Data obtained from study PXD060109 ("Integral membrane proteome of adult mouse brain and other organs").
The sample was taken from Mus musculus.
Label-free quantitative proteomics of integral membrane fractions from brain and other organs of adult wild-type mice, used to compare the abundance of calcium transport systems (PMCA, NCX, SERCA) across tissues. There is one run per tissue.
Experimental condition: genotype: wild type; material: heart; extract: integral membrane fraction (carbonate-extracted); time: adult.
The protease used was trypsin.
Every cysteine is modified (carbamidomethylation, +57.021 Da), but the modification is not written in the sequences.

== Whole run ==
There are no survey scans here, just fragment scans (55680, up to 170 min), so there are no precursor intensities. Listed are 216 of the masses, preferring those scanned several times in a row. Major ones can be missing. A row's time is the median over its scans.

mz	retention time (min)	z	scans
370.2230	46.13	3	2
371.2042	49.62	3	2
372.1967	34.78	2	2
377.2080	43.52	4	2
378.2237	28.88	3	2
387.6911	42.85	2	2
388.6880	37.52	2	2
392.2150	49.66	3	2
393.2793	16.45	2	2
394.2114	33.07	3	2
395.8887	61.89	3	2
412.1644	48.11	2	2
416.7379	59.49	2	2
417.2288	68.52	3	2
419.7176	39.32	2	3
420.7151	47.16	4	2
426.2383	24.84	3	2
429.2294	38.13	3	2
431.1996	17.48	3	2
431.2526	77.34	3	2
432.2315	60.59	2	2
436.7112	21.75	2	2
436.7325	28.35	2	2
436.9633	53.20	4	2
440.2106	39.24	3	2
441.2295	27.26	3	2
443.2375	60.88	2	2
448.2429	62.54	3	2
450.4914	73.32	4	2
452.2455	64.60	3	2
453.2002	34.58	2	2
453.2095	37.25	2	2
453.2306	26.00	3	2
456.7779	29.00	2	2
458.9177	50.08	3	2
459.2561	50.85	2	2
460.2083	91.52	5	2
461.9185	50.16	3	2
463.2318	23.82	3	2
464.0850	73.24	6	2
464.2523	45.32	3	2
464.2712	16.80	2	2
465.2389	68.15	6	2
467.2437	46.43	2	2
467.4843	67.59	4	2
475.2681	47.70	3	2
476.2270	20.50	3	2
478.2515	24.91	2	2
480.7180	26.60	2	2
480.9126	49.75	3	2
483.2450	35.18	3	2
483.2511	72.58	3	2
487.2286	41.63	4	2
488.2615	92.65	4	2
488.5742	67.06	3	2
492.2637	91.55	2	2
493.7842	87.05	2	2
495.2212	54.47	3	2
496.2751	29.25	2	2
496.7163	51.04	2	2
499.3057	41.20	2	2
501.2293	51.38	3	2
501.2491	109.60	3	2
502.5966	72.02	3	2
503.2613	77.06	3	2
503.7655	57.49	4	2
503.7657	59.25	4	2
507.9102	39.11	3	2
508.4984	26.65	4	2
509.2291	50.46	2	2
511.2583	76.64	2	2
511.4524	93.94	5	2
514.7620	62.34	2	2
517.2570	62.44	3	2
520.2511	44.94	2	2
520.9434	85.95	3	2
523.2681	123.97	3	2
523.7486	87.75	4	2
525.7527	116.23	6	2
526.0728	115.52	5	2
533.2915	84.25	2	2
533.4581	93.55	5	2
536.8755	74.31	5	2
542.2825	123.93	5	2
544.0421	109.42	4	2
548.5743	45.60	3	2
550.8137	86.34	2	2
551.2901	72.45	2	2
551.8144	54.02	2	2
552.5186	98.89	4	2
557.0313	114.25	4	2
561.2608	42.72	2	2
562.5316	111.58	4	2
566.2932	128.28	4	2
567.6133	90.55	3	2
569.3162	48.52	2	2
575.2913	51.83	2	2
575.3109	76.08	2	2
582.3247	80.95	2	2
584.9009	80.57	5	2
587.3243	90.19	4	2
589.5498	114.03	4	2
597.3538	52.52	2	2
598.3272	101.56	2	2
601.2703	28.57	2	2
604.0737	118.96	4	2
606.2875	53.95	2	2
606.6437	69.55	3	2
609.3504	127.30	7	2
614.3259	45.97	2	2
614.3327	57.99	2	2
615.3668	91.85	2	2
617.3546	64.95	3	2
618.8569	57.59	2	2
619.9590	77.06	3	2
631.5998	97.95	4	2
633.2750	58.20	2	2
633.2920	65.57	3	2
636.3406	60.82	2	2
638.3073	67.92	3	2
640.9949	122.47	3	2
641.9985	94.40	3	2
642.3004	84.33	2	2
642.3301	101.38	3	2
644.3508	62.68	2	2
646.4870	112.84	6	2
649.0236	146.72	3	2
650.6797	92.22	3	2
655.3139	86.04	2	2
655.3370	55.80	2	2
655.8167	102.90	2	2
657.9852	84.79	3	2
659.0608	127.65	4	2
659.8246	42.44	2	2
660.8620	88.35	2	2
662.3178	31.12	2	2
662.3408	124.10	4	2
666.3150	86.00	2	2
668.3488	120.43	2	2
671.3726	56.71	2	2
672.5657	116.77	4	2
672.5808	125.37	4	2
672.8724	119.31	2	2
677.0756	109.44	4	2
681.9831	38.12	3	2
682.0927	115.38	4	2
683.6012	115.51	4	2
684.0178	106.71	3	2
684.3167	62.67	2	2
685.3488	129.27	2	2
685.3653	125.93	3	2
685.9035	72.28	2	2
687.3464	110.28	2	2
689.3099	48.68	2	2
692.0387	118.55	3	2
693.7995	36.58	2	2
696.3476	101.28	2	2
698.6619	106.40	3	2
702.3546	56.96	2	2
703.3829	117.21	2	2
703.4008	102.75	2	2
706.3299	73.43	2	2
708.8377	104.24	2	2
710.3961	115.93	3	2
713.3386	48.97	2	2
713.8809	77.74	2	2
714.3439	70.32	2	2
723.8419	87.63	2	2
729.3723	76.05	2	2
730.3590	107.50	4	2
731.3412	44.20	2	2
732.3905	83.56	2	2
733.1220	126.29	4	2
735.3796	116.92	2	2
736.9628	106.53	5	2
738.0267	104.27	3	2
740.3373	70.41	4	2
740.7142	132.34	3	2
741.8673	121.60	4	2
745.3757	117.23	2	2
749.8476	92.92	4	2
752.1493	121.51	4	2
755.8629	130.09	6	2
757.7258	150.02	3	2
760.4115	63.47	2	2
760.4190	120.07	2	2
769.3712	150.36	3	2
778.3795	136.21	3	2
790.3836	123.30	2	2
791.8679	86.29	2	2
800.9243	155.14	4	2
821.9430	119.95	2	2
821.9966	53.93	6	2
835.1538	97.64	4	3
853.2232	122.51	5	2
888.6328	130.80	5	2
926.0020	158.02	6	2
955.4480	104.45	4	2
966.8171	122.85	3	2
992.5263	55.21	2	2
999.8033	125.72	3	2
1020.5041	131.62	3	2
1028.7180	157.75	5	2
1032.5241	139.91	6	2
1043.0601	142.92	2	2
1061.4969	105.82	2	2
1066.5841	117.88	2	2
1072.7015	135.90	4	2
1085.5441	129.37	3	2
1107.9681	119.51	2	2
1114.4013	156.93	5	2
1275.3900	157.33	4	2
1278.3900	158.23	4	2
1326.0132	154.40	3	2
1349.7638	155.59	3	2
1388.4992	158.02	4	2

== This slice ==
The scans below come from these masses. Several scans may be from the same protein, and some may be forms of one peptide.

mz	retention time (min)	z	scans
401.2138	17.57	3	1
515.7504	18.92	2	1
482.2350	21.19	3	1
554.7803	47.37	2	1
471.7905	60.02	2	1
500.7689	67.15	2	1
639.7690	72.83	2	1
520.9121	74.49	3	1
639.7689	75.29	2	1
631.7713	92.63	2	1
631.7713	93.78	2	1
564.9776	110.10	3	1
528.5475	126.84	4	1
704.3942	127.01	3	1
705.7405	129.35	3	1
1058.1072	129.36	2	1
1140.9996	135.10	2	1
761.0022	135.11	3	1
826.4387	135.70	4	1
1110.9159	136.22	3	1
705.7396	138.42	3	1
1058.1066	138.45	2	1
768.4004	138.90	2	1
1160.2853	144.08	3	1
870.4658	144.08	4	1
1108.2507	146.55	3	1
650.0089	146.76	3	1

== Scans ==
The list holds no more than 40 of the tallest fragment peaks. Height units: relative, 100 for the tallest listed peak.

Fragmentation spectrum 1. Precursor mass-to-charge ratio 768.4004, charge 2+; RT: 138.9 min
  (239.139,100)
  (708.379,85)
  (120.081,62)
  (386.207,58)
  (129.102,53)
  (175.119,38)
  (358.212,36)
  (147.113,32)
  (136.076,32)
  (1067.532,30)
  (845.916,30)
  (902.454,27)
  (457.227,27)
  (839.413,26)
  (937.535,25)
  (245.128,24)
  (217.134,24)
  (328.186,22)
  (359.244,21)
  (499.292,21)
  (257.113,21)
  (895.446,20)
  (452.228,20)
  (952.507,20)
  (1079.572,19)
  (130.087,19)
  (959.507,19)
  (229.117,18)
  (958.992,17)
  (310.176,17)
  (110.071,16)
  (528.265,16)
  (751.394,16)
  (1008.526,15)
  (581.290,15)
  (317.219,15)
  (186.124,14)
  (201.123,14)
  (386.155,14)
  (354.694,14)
ID: [Formyl]-LSVEALNSLTGEFK
Reliability: low, 55%
Alternative assignments: LS[Formyl]VEALNSLTGEFK - very low, 30%
Same sequence; the site is what is uncertain.
Protein: Creatine kinase M-type (Ckm, P07310)
Annotation for the first candidate: 120.081 [imm(F)], 129.102 [y1-H2O], 130.087 [y1-NH3], 147.113 [y1], 201.123 [a2], 229.117 [b2], 310.176 [b3-H2O], 328.186 [b3], 457.227 [b4], 528.265 [b5], 581.290 [y5], 895.446 [y8], 1008.526 [y9], 1079.572 [y10]

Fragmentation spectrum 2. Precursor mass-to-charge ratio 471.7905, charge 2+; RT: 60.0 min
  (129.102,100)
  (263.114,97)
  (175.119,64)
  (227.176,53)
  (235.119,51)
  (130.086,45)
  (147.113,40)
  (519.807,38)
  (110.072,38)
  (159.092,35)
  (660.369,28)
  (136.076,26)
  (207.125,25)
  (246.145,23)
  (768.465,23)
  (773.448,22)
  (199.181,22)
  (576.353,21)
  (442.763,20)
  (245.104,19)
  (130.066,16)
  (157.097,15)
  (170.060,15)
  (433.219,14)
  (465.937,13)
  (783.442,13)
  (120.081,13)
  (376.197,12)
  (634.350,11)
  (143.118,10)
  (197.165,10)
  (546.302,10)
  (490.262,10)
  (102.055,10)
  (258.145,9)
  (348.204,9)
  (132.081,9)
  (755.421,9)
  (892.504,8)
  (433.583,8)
ID: unknown

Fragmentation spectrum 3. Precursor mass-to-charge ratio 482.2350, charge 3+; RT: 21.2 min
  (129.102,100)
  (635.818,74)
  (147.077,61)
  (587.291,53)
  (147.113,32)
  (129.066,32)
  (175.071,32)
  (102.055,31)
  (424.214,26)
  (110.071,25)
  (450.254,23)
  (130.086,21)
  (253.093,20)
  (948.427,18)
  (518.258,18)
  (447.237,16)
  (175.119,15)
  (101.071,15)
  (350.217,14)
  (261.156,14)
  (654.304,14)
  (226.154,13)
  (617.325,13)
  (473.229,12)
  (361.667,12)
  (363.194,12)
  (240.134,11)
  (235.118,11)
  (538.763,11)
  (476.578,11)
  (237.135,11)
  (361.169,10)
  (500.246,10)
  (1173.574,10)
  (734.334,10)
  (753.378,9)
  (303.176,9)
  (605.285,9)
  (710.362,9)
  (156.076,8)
ID: SSPPKDSEVEQNK
Reliability: high, 99%
Protein: Dystrobrevin alpha (Dtna, Q9D2N4)
Annotation: 101.071 [imm(Q)], 102.055 [imm(E)], 129.102 [y1-H2O], 130.086 [y1-NH3], 147.077 [a2], 147.113 [y1], 175.071 [b2], 226.154 [internal-PK], 240.134 [b5-H2O(2+)], 261.156 [y2], 424.214 [y11(3+)], 500.246 [y4-H2O], 518.258 [y4], 538.763 [y9(2+)], 587.291 [y10(2+)], 617.325 [y5], 635.818 [y11(2+)], 948.427 [y8], 1173.574 [y10]

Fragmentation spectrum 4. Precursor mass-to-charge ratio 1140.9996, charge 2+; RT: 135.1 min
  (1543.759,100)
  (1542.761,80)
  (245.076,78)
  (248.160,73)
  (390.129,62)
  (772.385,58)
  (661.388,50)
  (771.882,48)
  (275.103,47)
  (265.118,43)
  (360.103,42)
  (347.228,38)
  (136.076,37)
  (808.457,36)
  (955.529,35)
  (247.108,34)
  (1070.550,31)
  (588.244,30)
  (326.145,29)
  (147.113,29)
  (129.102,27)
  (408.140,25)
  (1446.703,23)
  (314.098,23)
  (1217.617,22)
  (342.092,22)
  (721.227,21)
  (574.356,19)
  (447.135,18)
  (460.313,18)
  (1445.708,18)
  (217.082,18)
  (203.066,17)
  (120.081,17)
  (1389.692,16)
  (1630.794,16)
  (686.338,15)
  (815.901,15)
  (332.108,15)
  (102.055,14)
ID: EYDEDSPGGNFDFFSNLVTK
Reliability: high, 99%
Protein: Epimerase family protein SDR39U1 (Sdr39u1, Q5M8N4)
Annotation: 102.055 [a1], 120.081 [imm(F)], 129.102 [y1-H2O], 136.076 [imm(Y)], 147.113 [y1], 203.066 [internal-DS], 217.082 [internal-DE-CO], 245.076 [internal-DE], 248.160 [y2], 265.118 [a2], 275.103 [b2-H2O], 314.098 [internal-EDS-H2O], 326.145 [internal-PGGN], 332.108 [internal-EDS], 342.092 [internal-DED-H2O], 347.228 [y3], 360.103 [internal-DED], 390.129 [b3-H2O], 408.140 [b3], 447.135 [internal-DEDS], 460.313 [y4], 574.356 [y5], 588.244 [internal-PGGNFD], 661.388 [y6], 686.338 [y12-NH3(2+)], 721.227 [b6-H2O], 771.882 [y14(2+)], 772.385 [y14(2+) 13C], 808.457 [y7], 955.529 [y8], 1070.550 [y9], 1217.617 [y10], 1445.708 [y13], 1446.703 [y13 13C], 1542.761 [y14], 1543.759 [y14 13C]

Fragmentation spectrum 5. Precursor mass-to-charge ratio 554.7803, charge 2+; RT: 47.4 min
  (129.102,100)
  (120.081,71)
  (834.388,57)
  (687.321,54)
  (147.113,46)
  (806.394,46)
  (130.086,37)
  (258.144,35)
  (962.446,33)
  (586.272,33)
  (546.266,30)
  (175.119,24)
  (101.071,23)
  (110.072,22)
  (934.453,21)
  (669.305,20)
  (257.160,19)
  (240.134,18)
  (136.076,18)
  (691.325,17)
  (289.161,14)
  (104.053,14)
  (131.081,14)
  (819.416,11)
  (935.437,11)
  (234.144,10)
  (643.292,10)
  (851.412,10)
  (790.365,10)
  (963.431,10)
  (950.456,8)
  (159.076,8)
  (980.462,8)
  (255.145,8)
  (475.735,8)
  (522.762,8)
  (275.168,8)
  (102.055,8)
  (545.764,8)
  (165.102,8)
ID: RWNETFQK
Reliability: high, 98%
Protein: Epimerase family protein SDR39U1 (Sdr39u1, Q5M8N4)
Annotation: 101.071 [imm(Q)], 102.055 [imm(E)], 120.081 [imm(F)], 129.102 [y1-H2O], 130.086 [y1-NH3], 147.113 [y1], 257.160 [y2-H2O], 258.144 [y2-NH3], 275.168 [y2], 546.266 [precursor-NH3(2+)], 586.272 [b4], 669.305 [b5-H2O], 687.321 [b5], 806.394 [a6], 834.388 [b6], 934.453 [a7], 962.446 [b7]

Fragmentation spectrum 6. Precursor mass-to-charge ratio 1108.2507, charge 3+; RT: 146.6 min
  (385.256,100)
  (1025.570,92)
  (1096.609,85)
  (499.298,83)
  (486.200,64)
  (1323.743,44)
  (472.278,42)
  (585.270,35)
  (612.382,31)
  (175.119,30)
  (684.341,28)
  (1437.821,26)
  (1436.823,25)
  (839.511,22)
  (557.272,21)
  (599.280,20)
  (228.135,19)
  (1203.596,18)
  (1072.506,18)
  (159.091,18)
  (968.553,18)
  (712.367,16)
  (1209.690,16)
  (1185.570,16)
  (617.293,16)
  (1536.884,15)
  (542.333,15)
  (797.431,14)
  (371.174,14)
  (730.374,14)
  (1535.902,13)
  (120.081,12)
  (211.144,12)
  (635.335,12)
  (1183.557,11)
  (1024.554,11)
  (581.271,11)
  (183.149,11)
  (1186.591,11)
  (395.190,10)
ID: ITWSELSESGLPLCDVVINLAGENILNPLR
Reliability: high, 99%
Protein: Epimerase family protein SDR39U1 (Sdr39u1, Q5M8N4)
Annotation: 159.091 [imm(W)], 175.119 [y1], 183.149 [internal-LP-CO], 211.144 [internal-LP], 228.135 [internal-IN], 371.174 [internal-PLC], 385.256 [y3], 486.200 [internal-PLCD], 499.298 [y4], 585.270 [internal-PLCDV], 599.280 [b5-H2O], 612.382 [y5], 617.293 [b5], 684.341 [internal-PLCDVV], 712.367 [b6-H2O], 730.374 [b6], 839.511 [y7], 968.553 [y8], 1025.570 [y9], 1096.609 [y10], 1185.570 [b11-H2O], 1203.596 [b11], 1209.690 [y11], 1323.743 [y12], 1436.823 [y13], 1437.821 [y13 13C], 1535.902 [y14]

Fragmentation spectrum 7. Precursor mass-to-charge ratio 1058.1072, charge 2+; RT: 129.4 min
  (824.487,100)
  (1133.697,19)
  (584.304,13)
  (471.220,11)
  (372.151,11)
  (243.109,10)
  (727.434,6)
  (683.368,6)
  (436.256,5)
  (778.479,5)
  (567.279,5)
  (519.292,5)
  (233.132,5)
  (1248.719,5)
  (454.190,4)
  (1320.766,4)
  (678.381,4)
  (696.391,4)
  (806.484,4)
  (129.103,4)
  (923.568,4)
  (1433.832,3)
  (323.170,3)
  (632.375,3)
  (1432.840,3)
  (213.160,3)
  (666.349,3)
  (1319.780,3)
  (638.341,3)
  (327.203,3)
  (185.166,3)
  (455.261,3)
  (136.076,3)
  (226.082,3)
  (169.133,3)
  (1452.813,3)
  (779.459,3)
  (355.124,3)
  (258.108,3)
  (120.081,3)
ID: LVNQEVLADPLVPPQLT[Formyl]IK
Reliability: fairly high, 85%
Protein: NADH-ubiquinone oxidoreductase 75 kDa subunit, mitochondrial (Ndufs1, Q91VD9)
Annotation: 129.103 [y1-H2O], 185.166 [a2], 213.160 [b2], 243.109 [internal-NQ], 258.108 [internal-QE], 323.170 [internal-PPQ], 327.203 [b3], 372.151 [internal-NQE], 436.256 [internal-PPQL], 455.261 [b4], 471.220 [internal-VNQE], 567.279 [b5-NH3], 584.304 [b5], 632.375 [internal-PLVPPQ], 666.349 [b6-NH3], 678.381 [internal-PPQLT[Formyl]I], 683.368 [b6], 727.434 [y6], 806.484 [y7-H2O], 824.487 [y7], 1133.697 [y10], 1248.719 [y11], 1432.840 [y13], 1433.832 [y13 13C]

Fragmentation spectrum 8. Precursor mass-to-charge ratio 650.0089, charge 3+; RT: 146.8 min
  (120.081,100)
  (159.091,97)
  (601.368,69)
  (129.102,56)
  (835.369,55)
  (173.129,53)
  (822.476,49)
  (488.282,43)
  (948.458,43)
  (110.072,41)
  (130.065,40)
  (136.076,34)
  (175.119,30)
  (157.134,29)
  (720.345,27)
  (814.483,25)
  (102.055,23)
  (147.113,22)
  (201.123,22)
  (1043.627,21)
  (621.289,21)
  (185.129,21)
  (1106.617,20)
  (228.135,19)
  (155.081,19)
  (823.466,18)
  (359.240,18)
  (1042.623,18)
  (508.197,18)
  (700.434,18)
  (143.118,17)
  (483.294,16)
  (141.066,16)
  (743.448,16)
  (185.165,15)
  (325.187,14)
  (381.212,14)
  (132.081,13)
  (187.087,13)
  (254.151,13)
ID: CN[Ammonia-loss]LHLVDIWNVIEALR
Reliability: medium, 70%
Protein: Dystrobrevin alpha (Dtna, Q9D2N4), if the peptide is right
Annotation: 102.055 [imm(E)], 110.072 [imm(H)], 157.134 [internal-AL-CO], 159.091 [imm(W)], 175.119 [y1], 185.129 [internal-AL], 359.240 [y3], 488.282 [y4], 508.197 [b4], 601.368 [y5], 700.434 [y6], 720.345 [b6], 814.483 [y7], 835.369 [b7], 948.458 [b8]

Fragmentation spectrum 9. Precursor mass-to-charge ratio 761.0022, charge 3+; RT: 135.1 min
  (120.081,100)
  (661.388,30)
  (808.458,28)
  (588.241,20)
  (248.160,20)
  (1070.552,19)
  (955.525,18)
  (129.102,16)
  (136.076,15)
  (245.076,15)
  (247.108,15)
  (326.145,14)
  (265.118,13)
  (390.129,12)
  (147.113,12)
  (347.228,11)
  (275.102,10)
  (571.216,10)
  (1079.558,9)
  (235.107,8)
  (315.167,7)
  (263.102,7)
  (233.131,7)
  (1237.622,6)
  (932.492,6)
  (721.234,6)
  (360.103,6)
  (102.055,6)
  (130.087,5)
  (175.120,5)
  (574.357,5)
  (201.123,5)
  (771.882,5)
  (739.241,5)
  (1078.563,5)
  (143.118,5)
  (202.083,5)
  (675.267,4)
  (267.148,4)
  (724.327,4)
Same neutral mass as scan 4, at another charge and at about the same time. Shared peaks include that scan's y2, y3, y5, y6, y7, y8, y9 and y14(2+).
ID: EYDEDSPGGNFDFFSNLVTK
Reliability: fairly high, 90%
Protein: Epimerase family protein SDR39U1 (Sdr39u1, Q5M8N4)
Annotation: 102.055 [a1], 120.081 [imm(F)], 129.102 [y1-H2O], 130.087 [y1-NH3], 136.076 [imm(Y)], 147.113 [y1], 201.123 [internal-VT], 202.083 [internal-SN], 235.107 [internal-FS], 245.076 [internal-DE], 248.160 [y2], 263.102 [internal-FD], 265.118 [a2], 275.102 [b2-H2O], 315.167 [internal-SNL], 326.145 [internal-PGGN], 347.228 [y3], 360.103 [internal-DED], 390.129 [b3-H2O], 574.357 [y5], 588.241 [internal-PGGNFD], 661.388 [y6], 721.234 [b6-H2O], 739.241 [b6], 771.882 [y14(2+)], 808.458 [y7], 955.525 [y8], 1070.552 [y9]

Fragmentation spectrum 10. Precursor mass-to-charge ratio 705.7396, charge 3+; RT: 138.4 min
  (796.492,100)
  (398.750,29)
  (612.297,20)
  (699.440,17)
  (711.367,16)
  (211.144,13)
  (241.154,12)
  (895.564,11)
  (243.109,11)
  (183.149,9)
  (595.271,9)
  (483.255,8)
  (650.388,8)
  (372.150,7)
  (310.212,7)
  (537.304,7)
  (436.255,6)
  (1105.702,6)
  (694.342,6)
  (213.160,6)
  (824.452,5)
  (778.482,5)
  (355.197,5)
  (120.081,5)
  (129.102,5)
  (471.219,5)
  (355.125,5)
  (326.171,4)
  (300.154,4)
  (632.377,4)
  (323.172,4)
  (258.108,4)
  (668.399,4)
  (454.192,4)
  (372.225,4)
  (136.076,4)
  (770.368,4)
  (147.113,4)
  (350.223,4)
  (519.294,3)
ID: [Formyl]-LVNQEVLADPLVPPQLTIK
Reliability: fairly high, 85%
Protein: NADH-ubiquinone oxidoreductase 75 kDa subunit, mitochondrial (Ndufs1, Q91VD9)
Annotation: 129.102 [y1-H2O], 147.113 [y1], 183.149 [internal-PL-CO], 211.144 [internal-PL], 213.160 [a2], 241.154 [b2], 243.109 [internal-NQ], 258.108 [internal-QE], 300.154 [internal-LAD], 310.212 [internal-PLV], 323.172 [internal-PPQ], 326.171 [internal-DPL], 350.223 [y6(2+)], 355.197 [b3], 372.150 [internal-NQE], 398.750 [y7(2+)], 436.255 [internal-PPQL], 471.219 [internal-VNQE], 483.255 [b4], 537.304 [internal-PPQLT], 595.271 [b5-NH3], 612.297 [b5], 632.377 [internal-PLVPPQ], 650.388 [internal-PPQLTI], 694.342 [b6-NH3], 699.440 [y6], 711.367 [b6], 778.482 [y7-H2O], 796.492 [y7], 824.452 [b7], 895.564 [y8], 1105.702 [y10]

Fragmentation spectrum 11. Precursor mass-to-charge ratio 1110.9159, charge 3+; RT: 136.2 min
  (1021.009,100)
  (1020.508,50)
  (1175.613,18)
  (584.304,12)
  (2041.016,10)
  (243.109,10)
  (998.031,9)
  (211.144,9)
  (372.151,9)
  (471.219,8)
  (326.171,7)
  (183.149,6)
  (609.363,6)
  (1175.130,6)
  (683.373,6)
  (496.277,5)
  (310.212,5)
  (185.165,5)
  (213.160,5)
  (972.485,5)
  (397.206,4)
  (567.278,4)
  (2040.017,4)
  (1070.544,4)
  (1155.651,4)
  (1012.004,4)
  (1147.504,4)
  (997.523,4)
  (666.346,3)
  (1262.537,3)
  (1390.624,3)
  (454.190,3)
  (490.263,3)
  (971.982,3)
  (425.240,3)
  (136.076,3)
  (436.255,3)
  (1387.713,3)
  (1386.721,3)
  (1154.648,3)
ID: LVNQEVLADPLVPPQLTIKDFYMTDS[Formyl]ISR
Reliability: very low, 20%
Alternative assignments: LVNQEVLADPLVPPQLTIKDFYMTDSIS[Formyl]R - very low, 20%
Same sequence; the site is what is uncertain.
Protein: NADH-ubiquinone oxidoreductase 75 kDa subunit, mitochondrial (Ndufs1, Q91VD9), if the peptide is right
Annotation for the first candidate: 136.076 [imm(Y)], 185.165 [a2], 213.160 [b2], 310.212 [internal-PLV], 326.171 [internal-DPL], 372.151 [internal-NQE], 397.206 [internal-LADP], 425.240 [internal-DPLV], 436.255 [internal-PPQL], 471.219 [internal-VNQE], 490.263 [y4], 567.278 [b5-NH3], 584.304 [b5], 666.346 [b6-NH3], 683.373 [b6], 971.982 [y16(2+)], 972.485 [y16(2+) 13C], 1012.004 [y17-NH3(2+)], 1020.508 [y17(2+)], 1021.009 [y17(2+) 13C], 1147.504 [y9], 1262.537 [y10], 1390.624 [y11], 2040.017 [y17], 2041.016 [y17 13C]

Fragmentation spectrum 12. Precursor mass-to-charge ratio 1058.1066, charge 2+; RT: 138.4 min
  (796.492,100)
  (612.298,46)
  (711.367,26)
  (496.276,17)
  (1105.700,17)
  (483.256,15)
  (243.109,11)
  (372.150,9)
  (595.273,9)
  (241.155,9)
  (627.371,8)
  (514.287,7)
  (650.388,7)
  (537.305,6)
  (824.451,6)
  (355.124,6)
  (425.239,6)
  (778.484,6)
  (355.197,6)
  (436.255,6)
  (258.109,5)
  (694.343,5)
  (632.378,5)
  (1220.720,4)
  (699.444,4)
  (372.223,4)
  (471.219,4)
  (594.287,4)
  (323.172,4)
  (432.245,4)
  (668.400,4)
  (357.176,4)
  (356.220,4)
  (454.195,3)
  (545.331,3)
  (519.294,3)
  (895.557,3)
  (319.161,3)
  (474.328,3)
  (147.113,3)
Same neutral mass as scan 10, in a different charge state and at about the same time. Recurring here: that scan's b5, b6, b7, y1, y6, y7, y8 and y10.
ID: [Formyl]-LVNQEVLADPLVPPQLTIK
Reliability: fairly high, 90%
Protein: NADH-ubiquinone oxidoreductase 75 kDa subunit, mitochondrial (Ndufs1, Q91VD9)
Annotation: 147.113 [y1], 241.155 [b2], 243.109 [internal-NQ], 258.109 [internal-QE], 323.172 [internal-PPQ], 355.197 [b3], 357.176 [internal-QEV], 372.150 [internal-NQE], 425.239 [internal-DPLV], 436.255 [internal-PPQL], 471.219 [internal-VNQE], 474.328 [y4], 483.256 [b4], 537.305 [internal-PPQLT], 594.287 [b5-H2O], 595.273 [b5-NH3], 612.298 [b5], 632.378 [internal-PLVPPQ], 650.388 [internal-PPQLTI], 694.343 [b6-NH3], 699.444 [y6], 711.367 [b6], 778.484 [y7-H2O], 796.492 [y7], 824.451 [b7], 895.557 [y8], 1105.700 [y10], 1220.720 [y11]

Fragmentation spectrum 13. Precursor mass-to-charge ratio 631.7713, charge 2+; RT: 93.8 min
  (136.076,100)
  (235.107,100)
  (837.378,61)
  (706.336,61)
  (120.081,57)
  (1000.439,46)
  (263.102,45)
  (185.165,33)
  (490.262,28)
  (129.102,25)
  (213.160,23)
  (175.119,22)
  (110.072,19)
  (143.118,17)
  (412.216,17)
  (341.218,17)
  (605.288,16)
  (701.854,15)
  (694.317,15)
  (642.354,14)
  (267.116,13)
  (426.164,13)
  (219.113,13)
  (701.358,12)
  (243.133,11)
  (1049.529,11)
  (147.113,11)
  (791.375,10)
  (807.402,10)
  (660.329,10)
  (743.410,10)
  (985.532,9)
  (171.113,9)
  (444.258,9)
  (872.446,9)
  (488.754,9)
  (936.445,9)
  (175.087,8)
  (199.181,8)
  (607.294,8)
ID: DFYMTDSIS[Formyl]R
Reliability: low, 45%
Alternative assignments: DFYMTDS[Formyl]ISR - low, 45%
Same sequence; the site is what is uncertain.
Protein: NADH-ubiquinone oxidoreductase 75 kDa subunit, mitochondrial (Ndufs1, Q91VD9)
Annotation for the first candidate: 120.081 [imm(F)], 136.076 [imm(Y)], 175.119 [y1], 235.107 [a2], 263.102 [b2], 426.164 [b3], 490.262 [y4], 605.288 [y5], 706.336 [y6], 837.378 [y7], 1000.439 [y8]

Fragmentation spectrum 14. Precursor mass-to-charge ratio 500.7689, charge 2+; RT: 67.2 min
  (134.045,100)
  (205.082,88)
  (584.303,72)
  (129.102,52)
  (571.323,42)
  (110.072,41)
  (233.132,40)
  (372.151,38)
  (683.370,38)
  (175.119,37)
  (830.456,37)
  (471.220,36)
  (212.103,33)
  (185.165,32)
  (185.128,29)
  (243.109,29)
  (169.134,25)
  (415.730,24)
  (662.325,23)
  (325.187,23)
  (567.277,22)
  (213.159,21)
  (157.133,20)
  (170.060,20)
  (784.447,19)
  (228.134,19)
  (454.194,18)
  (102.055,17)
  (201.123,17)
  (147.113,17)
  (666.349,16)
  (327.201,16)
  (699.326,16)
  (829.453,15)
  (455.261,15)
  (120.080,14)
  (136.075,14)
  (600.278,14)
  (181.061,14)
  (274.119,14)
Against scan 7, this peptide measures about 1114.68 Da lighter. The peaks in common include that scan's b2, b3, b4, b5 and b6. Moved by the same mass: scan 7's y11 to 134.045 (y1 here).
ID: LVNQEVLAD
Reliability: high, 99%
Protein: NADH-ubiquinone oxidoreductase 75 kDa subunit, mitochondrial (Ndufs1, Q91VD9)
Annotation: 102.055 [imm(E)], 134.045 [y1], 185.165 [a2], 205.082 [y2], 213.159 [b2], 327.201 [b3], 372.151 [internal-NQE], 455.261 [b4], 471.220 [internal-VNQE], 567.277 [b5-NH3], 584.303 [b5], 666.349 [b6-NH3], 683.370 [b6]

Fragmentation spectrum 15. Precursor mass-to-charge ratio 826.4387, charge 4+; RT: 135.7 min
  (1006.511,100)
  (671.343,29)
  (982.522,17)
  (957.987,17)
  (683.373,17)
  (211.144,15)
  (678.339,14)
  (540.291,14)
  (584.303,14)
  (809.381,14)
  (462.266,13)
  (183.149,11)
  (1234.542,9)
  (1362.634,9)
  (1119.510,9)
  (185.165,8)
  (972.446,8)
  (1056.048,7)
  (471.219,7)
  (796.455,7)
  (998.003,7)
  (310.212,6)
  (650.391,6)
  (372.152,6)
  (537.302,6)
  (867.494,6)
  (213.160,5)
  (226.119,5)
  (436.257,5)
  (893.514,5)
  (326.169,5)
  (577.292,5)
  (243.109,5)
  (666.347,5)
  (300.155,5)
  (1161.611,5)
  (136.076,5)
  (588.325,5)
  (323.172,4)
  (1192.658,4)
Against scan 14, this peptide measures about 2302.20 Da heavier. Shared peaks include scan 14's b2, b5 and b6.
ID: LVNQEVLADPLVPPQLTIKDFYMTDSISR
Reliability: high, 99%
Protein: NADH-ubiquinone oxidoreductase 75 kDa subunit, mitochondrial (Ndufs1, Q91VD9)
Annotation: 136.076 [imm(Y)], 183.149 [internal-PL-CO], 185.165 [a2], 211.144 [internal-PL], 213.160 [b2], 226.119 [internal-PQ], 243.109 [internal-NQ], 300.155 [internal-LAD], 310.212 [internal-PLV], 323.172 [internal-PPQ], 326.169 [internal-DPL], 372.152 [internal-NQE], 436.257 [internal-PPQL], 462.266 [y4], 471.219 [internal-VNQE], 537.302 [internal-PPQLT], 577.292 [y5], 584.303 [b5], 650.391 [internal-PPQLTI], 666.347 [b6-NH3], 671.343 [y17(3+)], 678.339 [y6], 683.373 [b6], 796.455 [b7], 809.381 [y7], 867.494 [b8], 957.987 [y16(2+)], 972.446 [y8], 982.522 [b9], 998.003 [y17-NH3(2+)], 1006.511 [y17(2+)], 1056.048 [y18(2+)], 1119.510 [y9], 1192.658 [b11], 1234.542 [y10], 1362.634 [y11]

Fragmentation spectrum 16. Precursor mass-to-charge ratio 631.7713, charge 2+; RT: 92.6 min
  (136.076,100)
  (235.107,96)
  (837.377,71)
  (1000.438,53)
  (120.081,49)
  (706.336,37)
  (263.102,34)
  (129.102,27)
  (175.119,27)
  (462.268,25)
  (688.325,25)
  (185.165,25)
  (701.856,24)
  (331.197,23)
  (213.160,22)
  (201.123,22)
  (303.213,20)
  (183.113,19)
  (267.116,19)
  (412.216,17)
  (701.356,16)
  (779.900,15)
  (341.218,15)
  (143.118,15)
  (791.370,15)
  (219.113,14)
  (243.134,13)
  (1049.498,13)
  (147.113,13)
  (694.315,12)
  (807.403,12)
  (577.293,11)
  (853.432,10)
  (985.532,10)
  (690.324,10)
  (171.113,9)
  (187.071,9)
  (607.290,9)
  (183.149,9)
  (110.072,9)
ID: DFYMT[Formyl]DSISR
Reliability: fairly high, 90%
Protein: NADH-ubiquinone oxidoreductase 75 kDa subunit, mitochondrial (Ndufs1, Q91VD9)
Annotation: 120.081 [imm(F)], 136.076 [imm(Y)], 175.119 [y1], 183.113 [internal-SI-H2O], 201.123 [internal-SI], 235.107 [a2], 263.102 [b2], 462.268 [y4], 577.293 [y5], 688.325 [y6-H2O], 706.336 [y6], 837.377 [y7], 1000.438 [y8]

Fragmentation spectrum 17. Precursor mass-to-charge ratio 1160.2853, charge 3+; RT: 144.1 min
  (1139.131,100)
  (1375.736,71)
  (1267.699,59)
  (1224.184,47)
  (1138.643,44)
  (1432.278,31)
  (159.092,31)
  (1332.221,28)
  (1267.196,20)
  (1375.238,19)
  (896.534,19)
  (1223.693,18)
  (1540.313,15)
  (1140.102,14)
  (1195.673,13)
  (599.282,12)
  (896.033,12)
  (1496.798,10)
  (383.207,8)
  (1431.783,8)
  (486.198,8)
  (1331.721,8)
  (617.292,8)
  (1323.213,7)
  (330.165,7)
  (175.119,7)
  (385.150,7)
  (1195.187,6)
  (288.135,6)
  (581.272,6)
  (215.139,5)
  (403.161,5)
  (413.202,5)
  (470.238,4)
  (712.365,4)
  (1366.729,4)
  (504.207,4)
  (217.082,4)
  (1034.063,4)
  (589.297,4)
ID: ITWSELSESGLPLCDVVINLAGENILNPLRR
Reliability: fairly high, 90%
Protein: Epimerase family protein SDR39U1 (Sdr39u1, Q5M8N4)
Annotation: 159.092 [imm(W)], 175.119 [y1], 215.139 [b2], 330.165 [internal-SEL], 383.207 [b3-H2O], 385.150 [internal-WSE-H2O], 403.161 [internal-WSE], 470.238 [b4-H2O], 486.198 [internal-PLCD], 504.207 [internal-TWSE], 589.297 [a5], 599.282 [b5-H2O], 617.292 [b5], 712.365 [b6-H2O], 896.033 [y16(2+)], 896.534 [y16(2+) 13C], 1138.643 [y20(2+)], 1195.187 [y21(2+)], 1223.693 [y22(2+)], 1267.196 [y23(2+)], 1323.213 [y24-NH3(2+)], 1331.721 [y24(2+)], 1366.729 [y25-NH3(2+)], 1375.238 [y25(2+)], 1431.783 [y26(2+)]

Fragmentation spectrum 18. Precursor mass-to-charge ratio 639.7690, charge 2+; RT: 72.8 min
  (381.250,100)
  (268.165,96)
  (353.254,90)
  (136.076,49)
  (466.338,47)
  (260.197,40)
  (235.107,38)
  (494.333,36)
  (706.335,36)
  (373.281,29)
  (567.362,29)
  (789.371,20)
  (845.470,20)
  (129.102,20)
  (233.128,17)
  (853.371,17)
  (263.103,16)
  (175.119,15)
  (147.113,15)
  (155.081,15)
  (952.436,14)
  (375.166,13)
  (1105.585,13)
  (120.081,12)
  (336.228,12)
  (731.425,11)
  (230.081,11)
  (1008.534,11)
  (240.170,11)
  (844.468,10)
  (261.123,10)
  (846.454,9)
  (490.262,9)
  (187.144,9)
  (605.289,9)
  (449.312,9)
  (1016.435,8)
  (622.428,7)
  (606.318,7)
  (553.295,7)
ID: DFYM[Oxidation]TDS[Formyl]ISR
Reliability: very low, 35%
Alternative assignments: DFYM[Oxidation]TDSIS[Formyl]R - very low, 35%
Same sequence; the site is what is uncertain.
Protein: NADH-ubiquinone oxidoreductase 75 kDa subunit, mitochondrial (Ndufs1, Q91VD9), if the peptide is right
Annotation for the first candidate: 120.081 [imm(F)], 136.076 [imm(Y)], 175.119 [y1], 235.107 [a2], 263.103 [b2], 490.262 [y4], 605.289 [y5], 706.335 [y6], 789.371 [y7-CH4SO], 853.371 [y7], 952.436 [y8-CH4SO], 1016.435 [y8]

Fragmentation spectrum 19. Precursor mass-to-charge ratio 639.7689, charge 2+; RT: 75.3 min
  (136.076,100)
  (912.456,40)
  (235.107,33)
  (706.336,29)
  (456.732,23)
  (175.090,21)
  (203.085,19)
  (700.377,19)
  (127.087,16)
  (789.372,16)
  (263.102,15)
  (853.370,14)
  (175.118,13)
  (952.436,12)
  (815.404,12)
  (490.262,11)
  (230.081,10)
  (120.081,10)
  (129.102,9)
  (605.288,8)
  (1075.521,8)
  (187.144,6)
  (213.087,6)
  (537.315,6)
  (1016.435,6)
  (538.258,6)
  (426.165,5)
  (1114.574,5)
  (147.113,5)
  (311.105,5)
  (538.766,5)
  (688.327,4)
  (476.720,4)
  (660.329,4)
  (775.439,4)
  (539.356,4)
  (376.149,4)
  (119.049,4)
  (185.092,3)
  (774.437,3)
ID: DFYM[Oxidation]TDS[Formyl]ISR
Reliability: low, 45%
Alternative assignments: DFYM[Oxidation]TDSIS[Formyl]R - low, 45%
Same sequence; the site is what is uncertain.
Protein: NADH-ubiquinone oxidoreductase 75 kDa subunit, mitochondrial (Ndufs1, Q91VD9)
Annotation for the first candidate: 120.081 [imm(F)], 136.076 [imm(Y)], 175.118 [y1], 235.107 [a2], 263.102 [b2], 311.105 [internal-YM[Oxidation]], 426.165 [b3], 490.262 [y4], 605.288 [y5], 688.327 [y6-H2O], 706.336 [y6], 789.372 [y7-CH4SO], 853.370 [y7], 952.436 [y8-CH4SO], 1016.435 [y8]

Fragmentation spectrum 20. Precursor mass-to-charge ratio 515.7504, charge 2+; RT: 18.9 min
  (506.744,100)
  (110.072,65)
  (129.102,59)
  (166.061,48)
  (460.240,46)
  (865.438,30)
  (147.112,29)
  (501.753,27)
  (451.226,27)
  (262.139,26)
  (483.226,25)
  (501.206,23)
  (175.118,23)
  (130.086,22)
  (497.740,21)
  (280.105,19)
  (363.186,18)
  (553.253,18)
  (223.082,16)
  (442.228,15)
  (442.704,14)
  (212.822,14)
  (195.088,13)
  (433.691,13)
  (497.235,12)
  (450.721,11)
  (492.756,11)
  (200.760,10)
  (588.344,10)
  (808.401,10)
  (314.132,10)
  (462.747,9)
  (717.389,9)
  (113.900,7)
ID: [Formyl]-HGGYKPTDK
Reliability: fairly high, 90%
Protein: Creatine kinase M-type (Ckm, P07310)
Annotation: 110.072 [imm(H)], 129.102 [y1-H2O], 130.086 [y1-NH3], 147.112 [y1], 166.061 [b1], 195.088 [a2], 223.082 [b2], 262.139 [y2], 280.105 [b3], 314.132 [internal-PTD], 363.186 [y3], 433.691 [b8-H2O(2+)], 442.228 [y4-H2O], 460.240 [y4], 506.744 [precursor-H2O(2+)], 553.253 [b5-H2O], 865.438 [y8]

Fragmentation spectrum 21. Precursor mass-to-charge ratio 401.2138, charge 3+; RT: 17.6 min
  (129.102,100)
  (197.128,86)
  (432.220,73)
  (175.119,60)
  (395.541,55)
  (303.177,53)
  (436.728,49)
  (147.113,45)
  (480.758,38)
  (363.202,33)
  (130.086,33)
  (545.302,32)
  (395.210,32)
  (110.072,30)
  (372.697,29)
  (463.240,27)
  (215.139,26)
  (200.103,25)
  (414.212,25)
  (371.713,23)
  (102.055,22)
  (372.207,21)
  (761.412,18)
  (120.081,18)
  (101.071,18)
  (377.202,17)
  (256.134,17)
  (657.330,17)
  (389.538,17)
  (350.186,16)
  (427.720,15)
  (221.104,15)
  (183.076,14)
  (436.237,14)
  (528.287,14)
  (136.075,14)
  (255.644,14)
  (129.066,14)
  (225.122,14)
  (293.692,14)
ID: QRKDELEQR
Reliability: high, 99%
Protein: Dystrobrevin alpha (Dtna, Q9D2N4) (or a close relative)
Annotation: 101.071 [a1], 102.055 [imm(E)], 175.119 [y1], 255.644 [b4-H2O(2+)], 256.134 [b4-NH3(2+)], 303.177 [y2], 377.202 [b6-NH3(2+)], 395.210 [precursor-H2O(3+)], 395.541 [precursor-NH3(3+)], 414.212 [y3-H2O], 432.220 [y3], 528.287 [b4], 545.302 [y4], 657.330 [b5]

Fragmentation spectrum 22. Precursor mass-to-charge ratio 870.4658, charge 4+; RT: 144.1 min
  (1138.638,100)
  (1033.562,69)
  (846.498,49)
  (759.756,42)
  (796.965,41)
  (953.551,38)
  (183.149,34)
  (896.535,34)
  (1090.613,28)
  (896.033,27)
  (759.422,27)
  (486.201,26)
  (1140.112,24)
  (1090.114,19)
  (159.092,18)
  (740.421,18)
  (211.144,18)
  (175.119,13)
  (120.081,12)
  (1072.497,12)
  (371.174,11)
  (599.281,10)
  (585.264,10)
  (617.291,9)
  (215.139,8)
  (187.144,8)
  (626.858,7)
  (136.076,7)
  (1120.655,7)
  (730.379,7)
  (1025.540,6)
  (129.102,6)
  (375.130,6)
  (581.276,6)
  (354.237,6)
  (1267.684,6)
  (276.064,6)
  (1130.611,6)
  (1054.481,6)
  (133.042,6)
The same neutral mass as scan 17, in a different charge state and at about the same time. Shared peaks include that scan's b2, b5, y1, y16(2+) and y20(2+).
ID: ITWSELSESGLPLCDVVINLAGENILNPLRR
Reliability: fairly high, 90%
Protein: Epimerase family protein SDR39U1 (Sdr39u1, Q5M8N4)
Annotation: 133.042 [imm(C(cam))], 159.092 [imm(W)], 175.119 [y1], 183.149 [internal-LP-CO], 187.144 [a2], 211.144 [internal-LP], 215.139 [b2], 276.064 [internal-CD], 371.174 [internal-PLC], 486.201 [internal-PLCD], 599.281 [b5-H2O], 617.291 [b5], 626.858 [y11(2+)], 730.379 [b6], 740.421 [y13(2+)], 759.422 [y20(3+)], 759.756 [y20(3+) 13C], 796.965 [y14(2+)], 846.498 [y15(2+)], 896.033 [y16(2+)], 896.535 [y16(2+) 13C], 953.551 [y17(2+)], 1033.562 [y18(2+)], 1072.497 [b10-H2O], 1090.114 [y19(2+)], 1090.613 [y19(2+) 13C], 1138.638 [y20(2+)]

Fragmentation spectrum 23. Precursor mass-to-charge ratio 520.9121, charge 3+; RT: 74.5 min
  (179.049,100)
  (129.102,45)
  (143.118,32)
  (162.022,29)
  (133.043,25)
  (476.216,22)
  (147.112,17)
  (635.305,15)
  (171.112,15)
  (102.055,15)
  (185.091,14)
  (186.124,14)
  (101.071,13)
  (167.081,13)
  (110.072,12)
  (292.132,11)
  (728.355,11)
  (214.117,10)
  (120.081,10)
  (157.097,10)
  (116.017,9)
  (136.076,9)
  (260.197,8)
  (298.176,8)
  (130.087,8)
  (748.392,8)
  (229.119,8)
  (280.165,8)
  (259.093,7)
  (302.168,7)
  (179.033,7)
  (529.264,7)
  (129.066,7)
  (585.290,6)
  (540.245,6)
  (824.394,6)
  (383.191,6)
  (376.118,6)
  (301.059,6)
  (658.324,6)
ID: AVTEGAQAVEEPSIC
Reliability: fairly high, 90%
Protein: NADH-ubiquinone oxidoreductase 75 kDa subunit, mitochondrial (Ndufs1, Q91VD9)
Annotation: 101.071 [imm(Q)], 102.055 [imm(E)], 133.043 [imm(C(cam))], 143.118 [a2], 171.112 [b2], 179.049 [y1], 280.165 [internal-PSI-H2O], 292.132 [y2], 298.176 [internal-PSI], 383.191 [b4-H2O], 476.216 [y4], 529.264 [b6], 728.355 [b8]

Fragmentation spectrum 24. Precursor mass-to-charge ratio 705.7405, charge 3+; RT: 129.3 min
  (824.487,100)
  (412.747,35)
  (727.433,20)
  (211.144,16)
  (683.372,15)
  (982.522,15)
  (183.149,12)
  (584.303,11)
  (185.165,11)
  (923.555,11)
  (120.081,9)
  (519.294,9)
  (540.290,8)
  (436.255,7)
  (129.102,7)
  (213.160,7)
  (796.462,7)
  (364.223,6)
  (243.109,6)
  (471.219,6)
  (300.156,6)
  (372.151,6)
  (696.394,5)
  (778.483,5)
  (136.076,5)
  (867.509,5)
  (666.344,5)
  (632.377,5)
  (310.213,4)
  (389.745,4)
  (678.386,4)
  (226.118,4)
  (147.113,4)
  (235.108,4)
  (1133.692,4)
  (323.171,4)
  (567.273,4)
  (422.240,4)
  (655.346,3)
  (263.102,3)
Same neutral mass as scan 7, at another charge and at about the same time. Shared peaks include scan 7's b2, b5, b6, y6, y7 and y10.
ID: LVNQEVLADPLVPPQLT[Formyl]IK
Reliability: medium, 80%
Protein: NADH-ubiquinone oxidoreductase 75 kDa subunit, mitochondrial (Ndufs1, Q91VD9), if the peptide is right
Annotation: 129.102 [y1-H2O], 147.113 [y1], 183.149 [internal-PL-CO], 185.165 [a2], 211.144 [internal-PL], 213.160 [b2], 226.118 [internal-PQ], 243.109 [internal-NQ], 300.156 [internal-LAD], 310.213 [internal-PLV], 323.171 [internal-PPQ], 364.223 [y6(2+)], 372.151 [internal-NQE], 412.747 [y7(2+)], 422.240 [internal-VPPQ], 436.255 [internal-PPQL], 471.219 [internal-VNQE], 567.273 [b5-NH3], 584.303 [b5], 632.377 [internal-PLVPPQ], 666.344 [b6-NH3], 678.386 [internal-PPQLT[Formyl]I], 683.372 [b6], 727.433 [y6], 796.462 [b7], 824.487 [y7], 923.555 [y8], 982.522 [b9], 1133.692 [y10]

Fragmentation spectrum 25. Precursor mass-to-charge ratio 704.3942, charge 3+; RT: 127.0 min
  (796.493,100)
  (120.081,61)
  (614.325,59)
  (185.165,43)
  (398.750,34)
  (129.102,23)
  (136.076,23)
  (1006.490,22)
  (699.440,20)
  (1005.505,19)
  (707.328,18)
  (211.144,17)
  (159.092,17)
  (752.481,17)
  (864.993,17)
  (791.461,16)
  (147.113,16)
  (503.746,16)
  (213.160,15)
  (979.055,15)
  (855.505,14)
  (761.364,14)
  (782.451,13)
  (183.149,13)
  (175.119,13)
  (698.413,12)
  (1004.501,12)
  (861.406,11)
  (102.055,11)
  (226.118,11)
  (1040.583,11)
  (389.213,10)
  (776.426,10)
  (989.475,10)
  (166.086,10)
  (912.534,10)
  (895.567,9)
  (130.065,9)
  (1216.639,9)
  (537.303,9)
ID: LVNQEVLADPLVPPQLTIK plus an aluminium ion in place of three protons (+23.958 Da), site not determined
Reliability: low, 40%
Protein: NADH-ubiquinone oxidoreductase 75 kDa subunit, mitochondrial (Ndufs1, Q91VD9), if the peptide is right
Annotation: 129.102 [y1-H2O], 147.113 [y1], 185.165 [a2], 213.160 [b2], 398.750 [y7(2+)], 537.303 [internal-PPQLT], 699.440 [y6], 707.328 [b6], 796.493 [y7], 895.567 [y8]

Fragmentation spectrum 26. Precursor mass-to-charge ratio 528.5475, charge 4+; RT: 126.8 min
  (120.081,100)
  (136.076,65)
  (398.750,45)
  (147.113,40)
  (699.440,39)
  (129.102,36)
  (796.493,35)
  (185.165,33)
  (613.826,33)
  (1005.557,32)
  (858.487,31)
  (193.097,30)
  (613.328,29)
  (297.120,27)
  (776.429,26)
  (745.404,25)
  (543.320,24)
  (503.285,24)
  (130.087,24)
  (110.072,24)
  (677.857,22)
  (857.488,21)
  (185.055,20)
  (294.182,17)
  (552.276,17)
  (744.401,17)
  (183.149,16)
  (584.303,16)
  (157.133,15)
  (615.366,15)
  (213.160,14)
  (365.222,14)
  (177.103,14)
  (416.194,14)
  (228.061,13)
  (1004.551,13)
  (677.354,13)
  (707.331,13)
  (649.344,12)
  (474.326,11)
ID: LVNQEVLADPLVPPQLTIK plus an aluminium ion in place of three protons (+23.958 Da), site not determined
Reliability: low, 40%
Protein: NADH-ubiquinone oxidoreductase 75 kDa subunit, mitochondrial (Ndufs1, Q91VD9), if the peptide is right
Annotation: 129.102 [y1-H2O], 130.087 [y1-NH3], 147.113 [y1], 185.165 [a2], 213.160 [b2], 294.182 [internal-VPP], 398.750 [y7(2+)], 474.326 [y4], 699.440 [y6], 707.331 [b6], 796.493 [y7]

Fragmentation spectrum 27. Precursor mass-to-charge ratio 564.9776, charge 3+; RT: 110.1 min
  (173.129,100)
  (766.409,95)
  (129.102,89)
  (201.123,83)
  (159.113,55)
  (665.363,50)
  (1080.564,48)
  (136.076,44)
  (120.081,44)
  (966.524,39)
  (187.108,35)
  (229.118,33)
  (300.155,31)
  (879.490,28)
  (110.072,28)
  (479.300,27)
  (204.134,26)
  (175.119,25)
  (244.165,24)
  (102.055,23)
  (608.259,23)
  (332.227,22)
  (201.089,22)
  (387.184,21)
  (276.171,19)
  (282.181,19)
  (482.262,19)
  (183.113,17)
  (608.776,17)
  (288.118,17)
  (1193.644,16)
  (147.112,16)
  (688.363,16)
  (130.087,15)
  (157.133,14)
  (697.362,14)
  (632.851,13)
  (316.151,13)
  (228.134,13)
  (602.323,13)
ID: LSVEALNSLTGEFKGK
Reliability: high, 99%
Protein: Creatine kinase M-type (Ckm, P07310)
Annotation: 102.055 [imm(E)], 120.081 [imm(F)], 129.102 [y1-H2O], 130.087 [y1-NH3], 147.112 [y1], 173.129 [a2], 183.113 [b2-H2O], 187.108 [y2-NH3], 201.123 [b2], 204.134 [y2], 228.134 [internal-LN], 229.118 [internal-VE], 276.171 [internal-FK], 282.181 [b3-H2O], 288.118 [internal-TGE], 300.155 [internal-VEA], 316.151 [internal-SVE], 332.227 [y3], 387.184 [internal-SVEA], 479.300 [y4], 482.262 [b5-H2O], 632.851 [y12(2+)], 665.363 [y6], 688.363 [y13-H2O(2+)], 697.362 [y13(2+)], 766.409 [y7], 879.490 [y8], 966.524 [y9], 1080.564 [y10], 1193.644 [y11]

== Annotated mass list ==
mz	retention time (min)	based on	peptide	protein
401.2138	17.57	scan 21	QRKDELEQR	Dtna (or a close relative)
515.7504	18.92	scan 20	[Formyl]-HGGYKPTDK	Ckm
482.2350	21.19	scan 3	SSPPKDSEVEQNK	Dtna
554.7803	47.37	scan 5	RWNETFQK	Sdr39u1
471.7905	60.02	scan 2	unknown	-
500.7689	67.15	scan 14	LVNQEVLAD	Ndufs1
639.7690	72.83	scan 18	DFYM[Oxidation]TDS[Formyl]ISR (only a guess)	Ndufs1, if the peptide is right
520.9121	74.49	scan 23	AVTEGAQAVEEPSIC	Ndufs1
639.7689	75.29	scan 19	DFYM[Oxidation]TDS[Formyl]ISR (site uncertain)	Ndufs1
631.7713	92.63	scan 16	DFYMT[Formyl]DSISR	Ndufs1
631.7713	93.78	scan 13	DFYMTDSIS[Formyl]R (site uncertain)	Ndufs1
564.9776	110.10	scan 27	LSVEALNSLTGEFKGK	Ckm
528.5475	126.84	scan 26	LVNQEVLADPLVPPQLTIK plus an aluminium ion in place of three protons (+23.958 Da), site not determined (only a guess)	Ndufs1, if the peptide is right
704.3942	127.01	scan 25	LVNQEVLADPLVPPQLTIK with an aluminium ion in place of three protons (+23.958 Da); the site is not settled (only a guess)	Ndufs1, if the peptide is right
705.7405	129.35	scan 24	LVNQEVLADPLVPPQLT[Formyl]IK (uncertain)	Ndufs1, if the peptide is right
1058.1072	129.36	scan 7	LVNQEVLADPLVPPQLT[Formyl]IK	Ndufs1
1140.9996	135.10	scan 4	EYDEDSPGGNFDFFSNLVTK	Sdr39u1
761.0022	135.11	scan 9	EYDEDSPGGNFDFFSNLVTK	Sdr39u1
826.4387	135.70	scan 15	LVNQEVLADPLVPPQLTIKDFYMTDSISR	Ndufs1
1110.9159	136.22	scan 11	LVNQEVLADPLVPPQLTIKDFYMTDS[Formyl]ISR (only a guess)	Ndufs1, if the peptide is right
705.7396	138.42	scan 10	[Formyl]-LVNQEVLADPLVPPQLTIK	Ndufs1
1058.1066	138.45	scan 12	[Formyl]-LVNQEVLADPLVPPQLTIK	Ndufs1
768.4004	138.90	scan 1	[Formyl]-LSVEALNSLTGEFK (site uncertain)	Ckm
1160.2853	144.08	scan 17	ITWSELSESGLPLCDVVINLAGENILNPLRR	Sdr39u1
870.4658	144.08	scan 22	ITWSELSESGLPLCDVVINLAGENILNPLRR	Sdr39u1
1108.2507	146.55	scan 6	ITWSELSESGLPLCDVVINLAGENILNPLR	Sdr39u1
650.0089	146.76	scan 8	CN[Ammonia-loss]LHLVDIWNVIEALR (uncertain)	Dtna, if the peptide is right

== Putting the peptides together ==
- Scans 1, 20 and 27: 3 peptides of Creatine kinase M-type (Ckm, P07310). These scans cover residues 97-105 and 157-172 of its 381 residues.
- Scans 3 and 21: 2 peptides of Dystrobrevin alpha (Dtna, Q9D2N4). These scans cover residues 362-374 and 520-528 of its 746 residues. 1 of the peptides could also come from a close relative. Scan 8 may belong here too.
- Scans 4, 5, 6, 9, 17 and 22: 4 peptides of Epimerase family protein SDR39U1 (Sdr39u1, Q5M8N4). These scans cover residues 39-76 and 119-138 of its 293 residues.
- Scans 7, 10, 12, 13, 14, 15, 16, 19 and 23: 5 peptides of NADH-ubiquinone oxidoreductase 75 kDa subunit, mitochondrial (Ndufs1, Q91VD9). These scans cover residues 674-702 and 713-727 of its 727 residues. Scans 11, 18, 24, 25 and 26 may belong here too.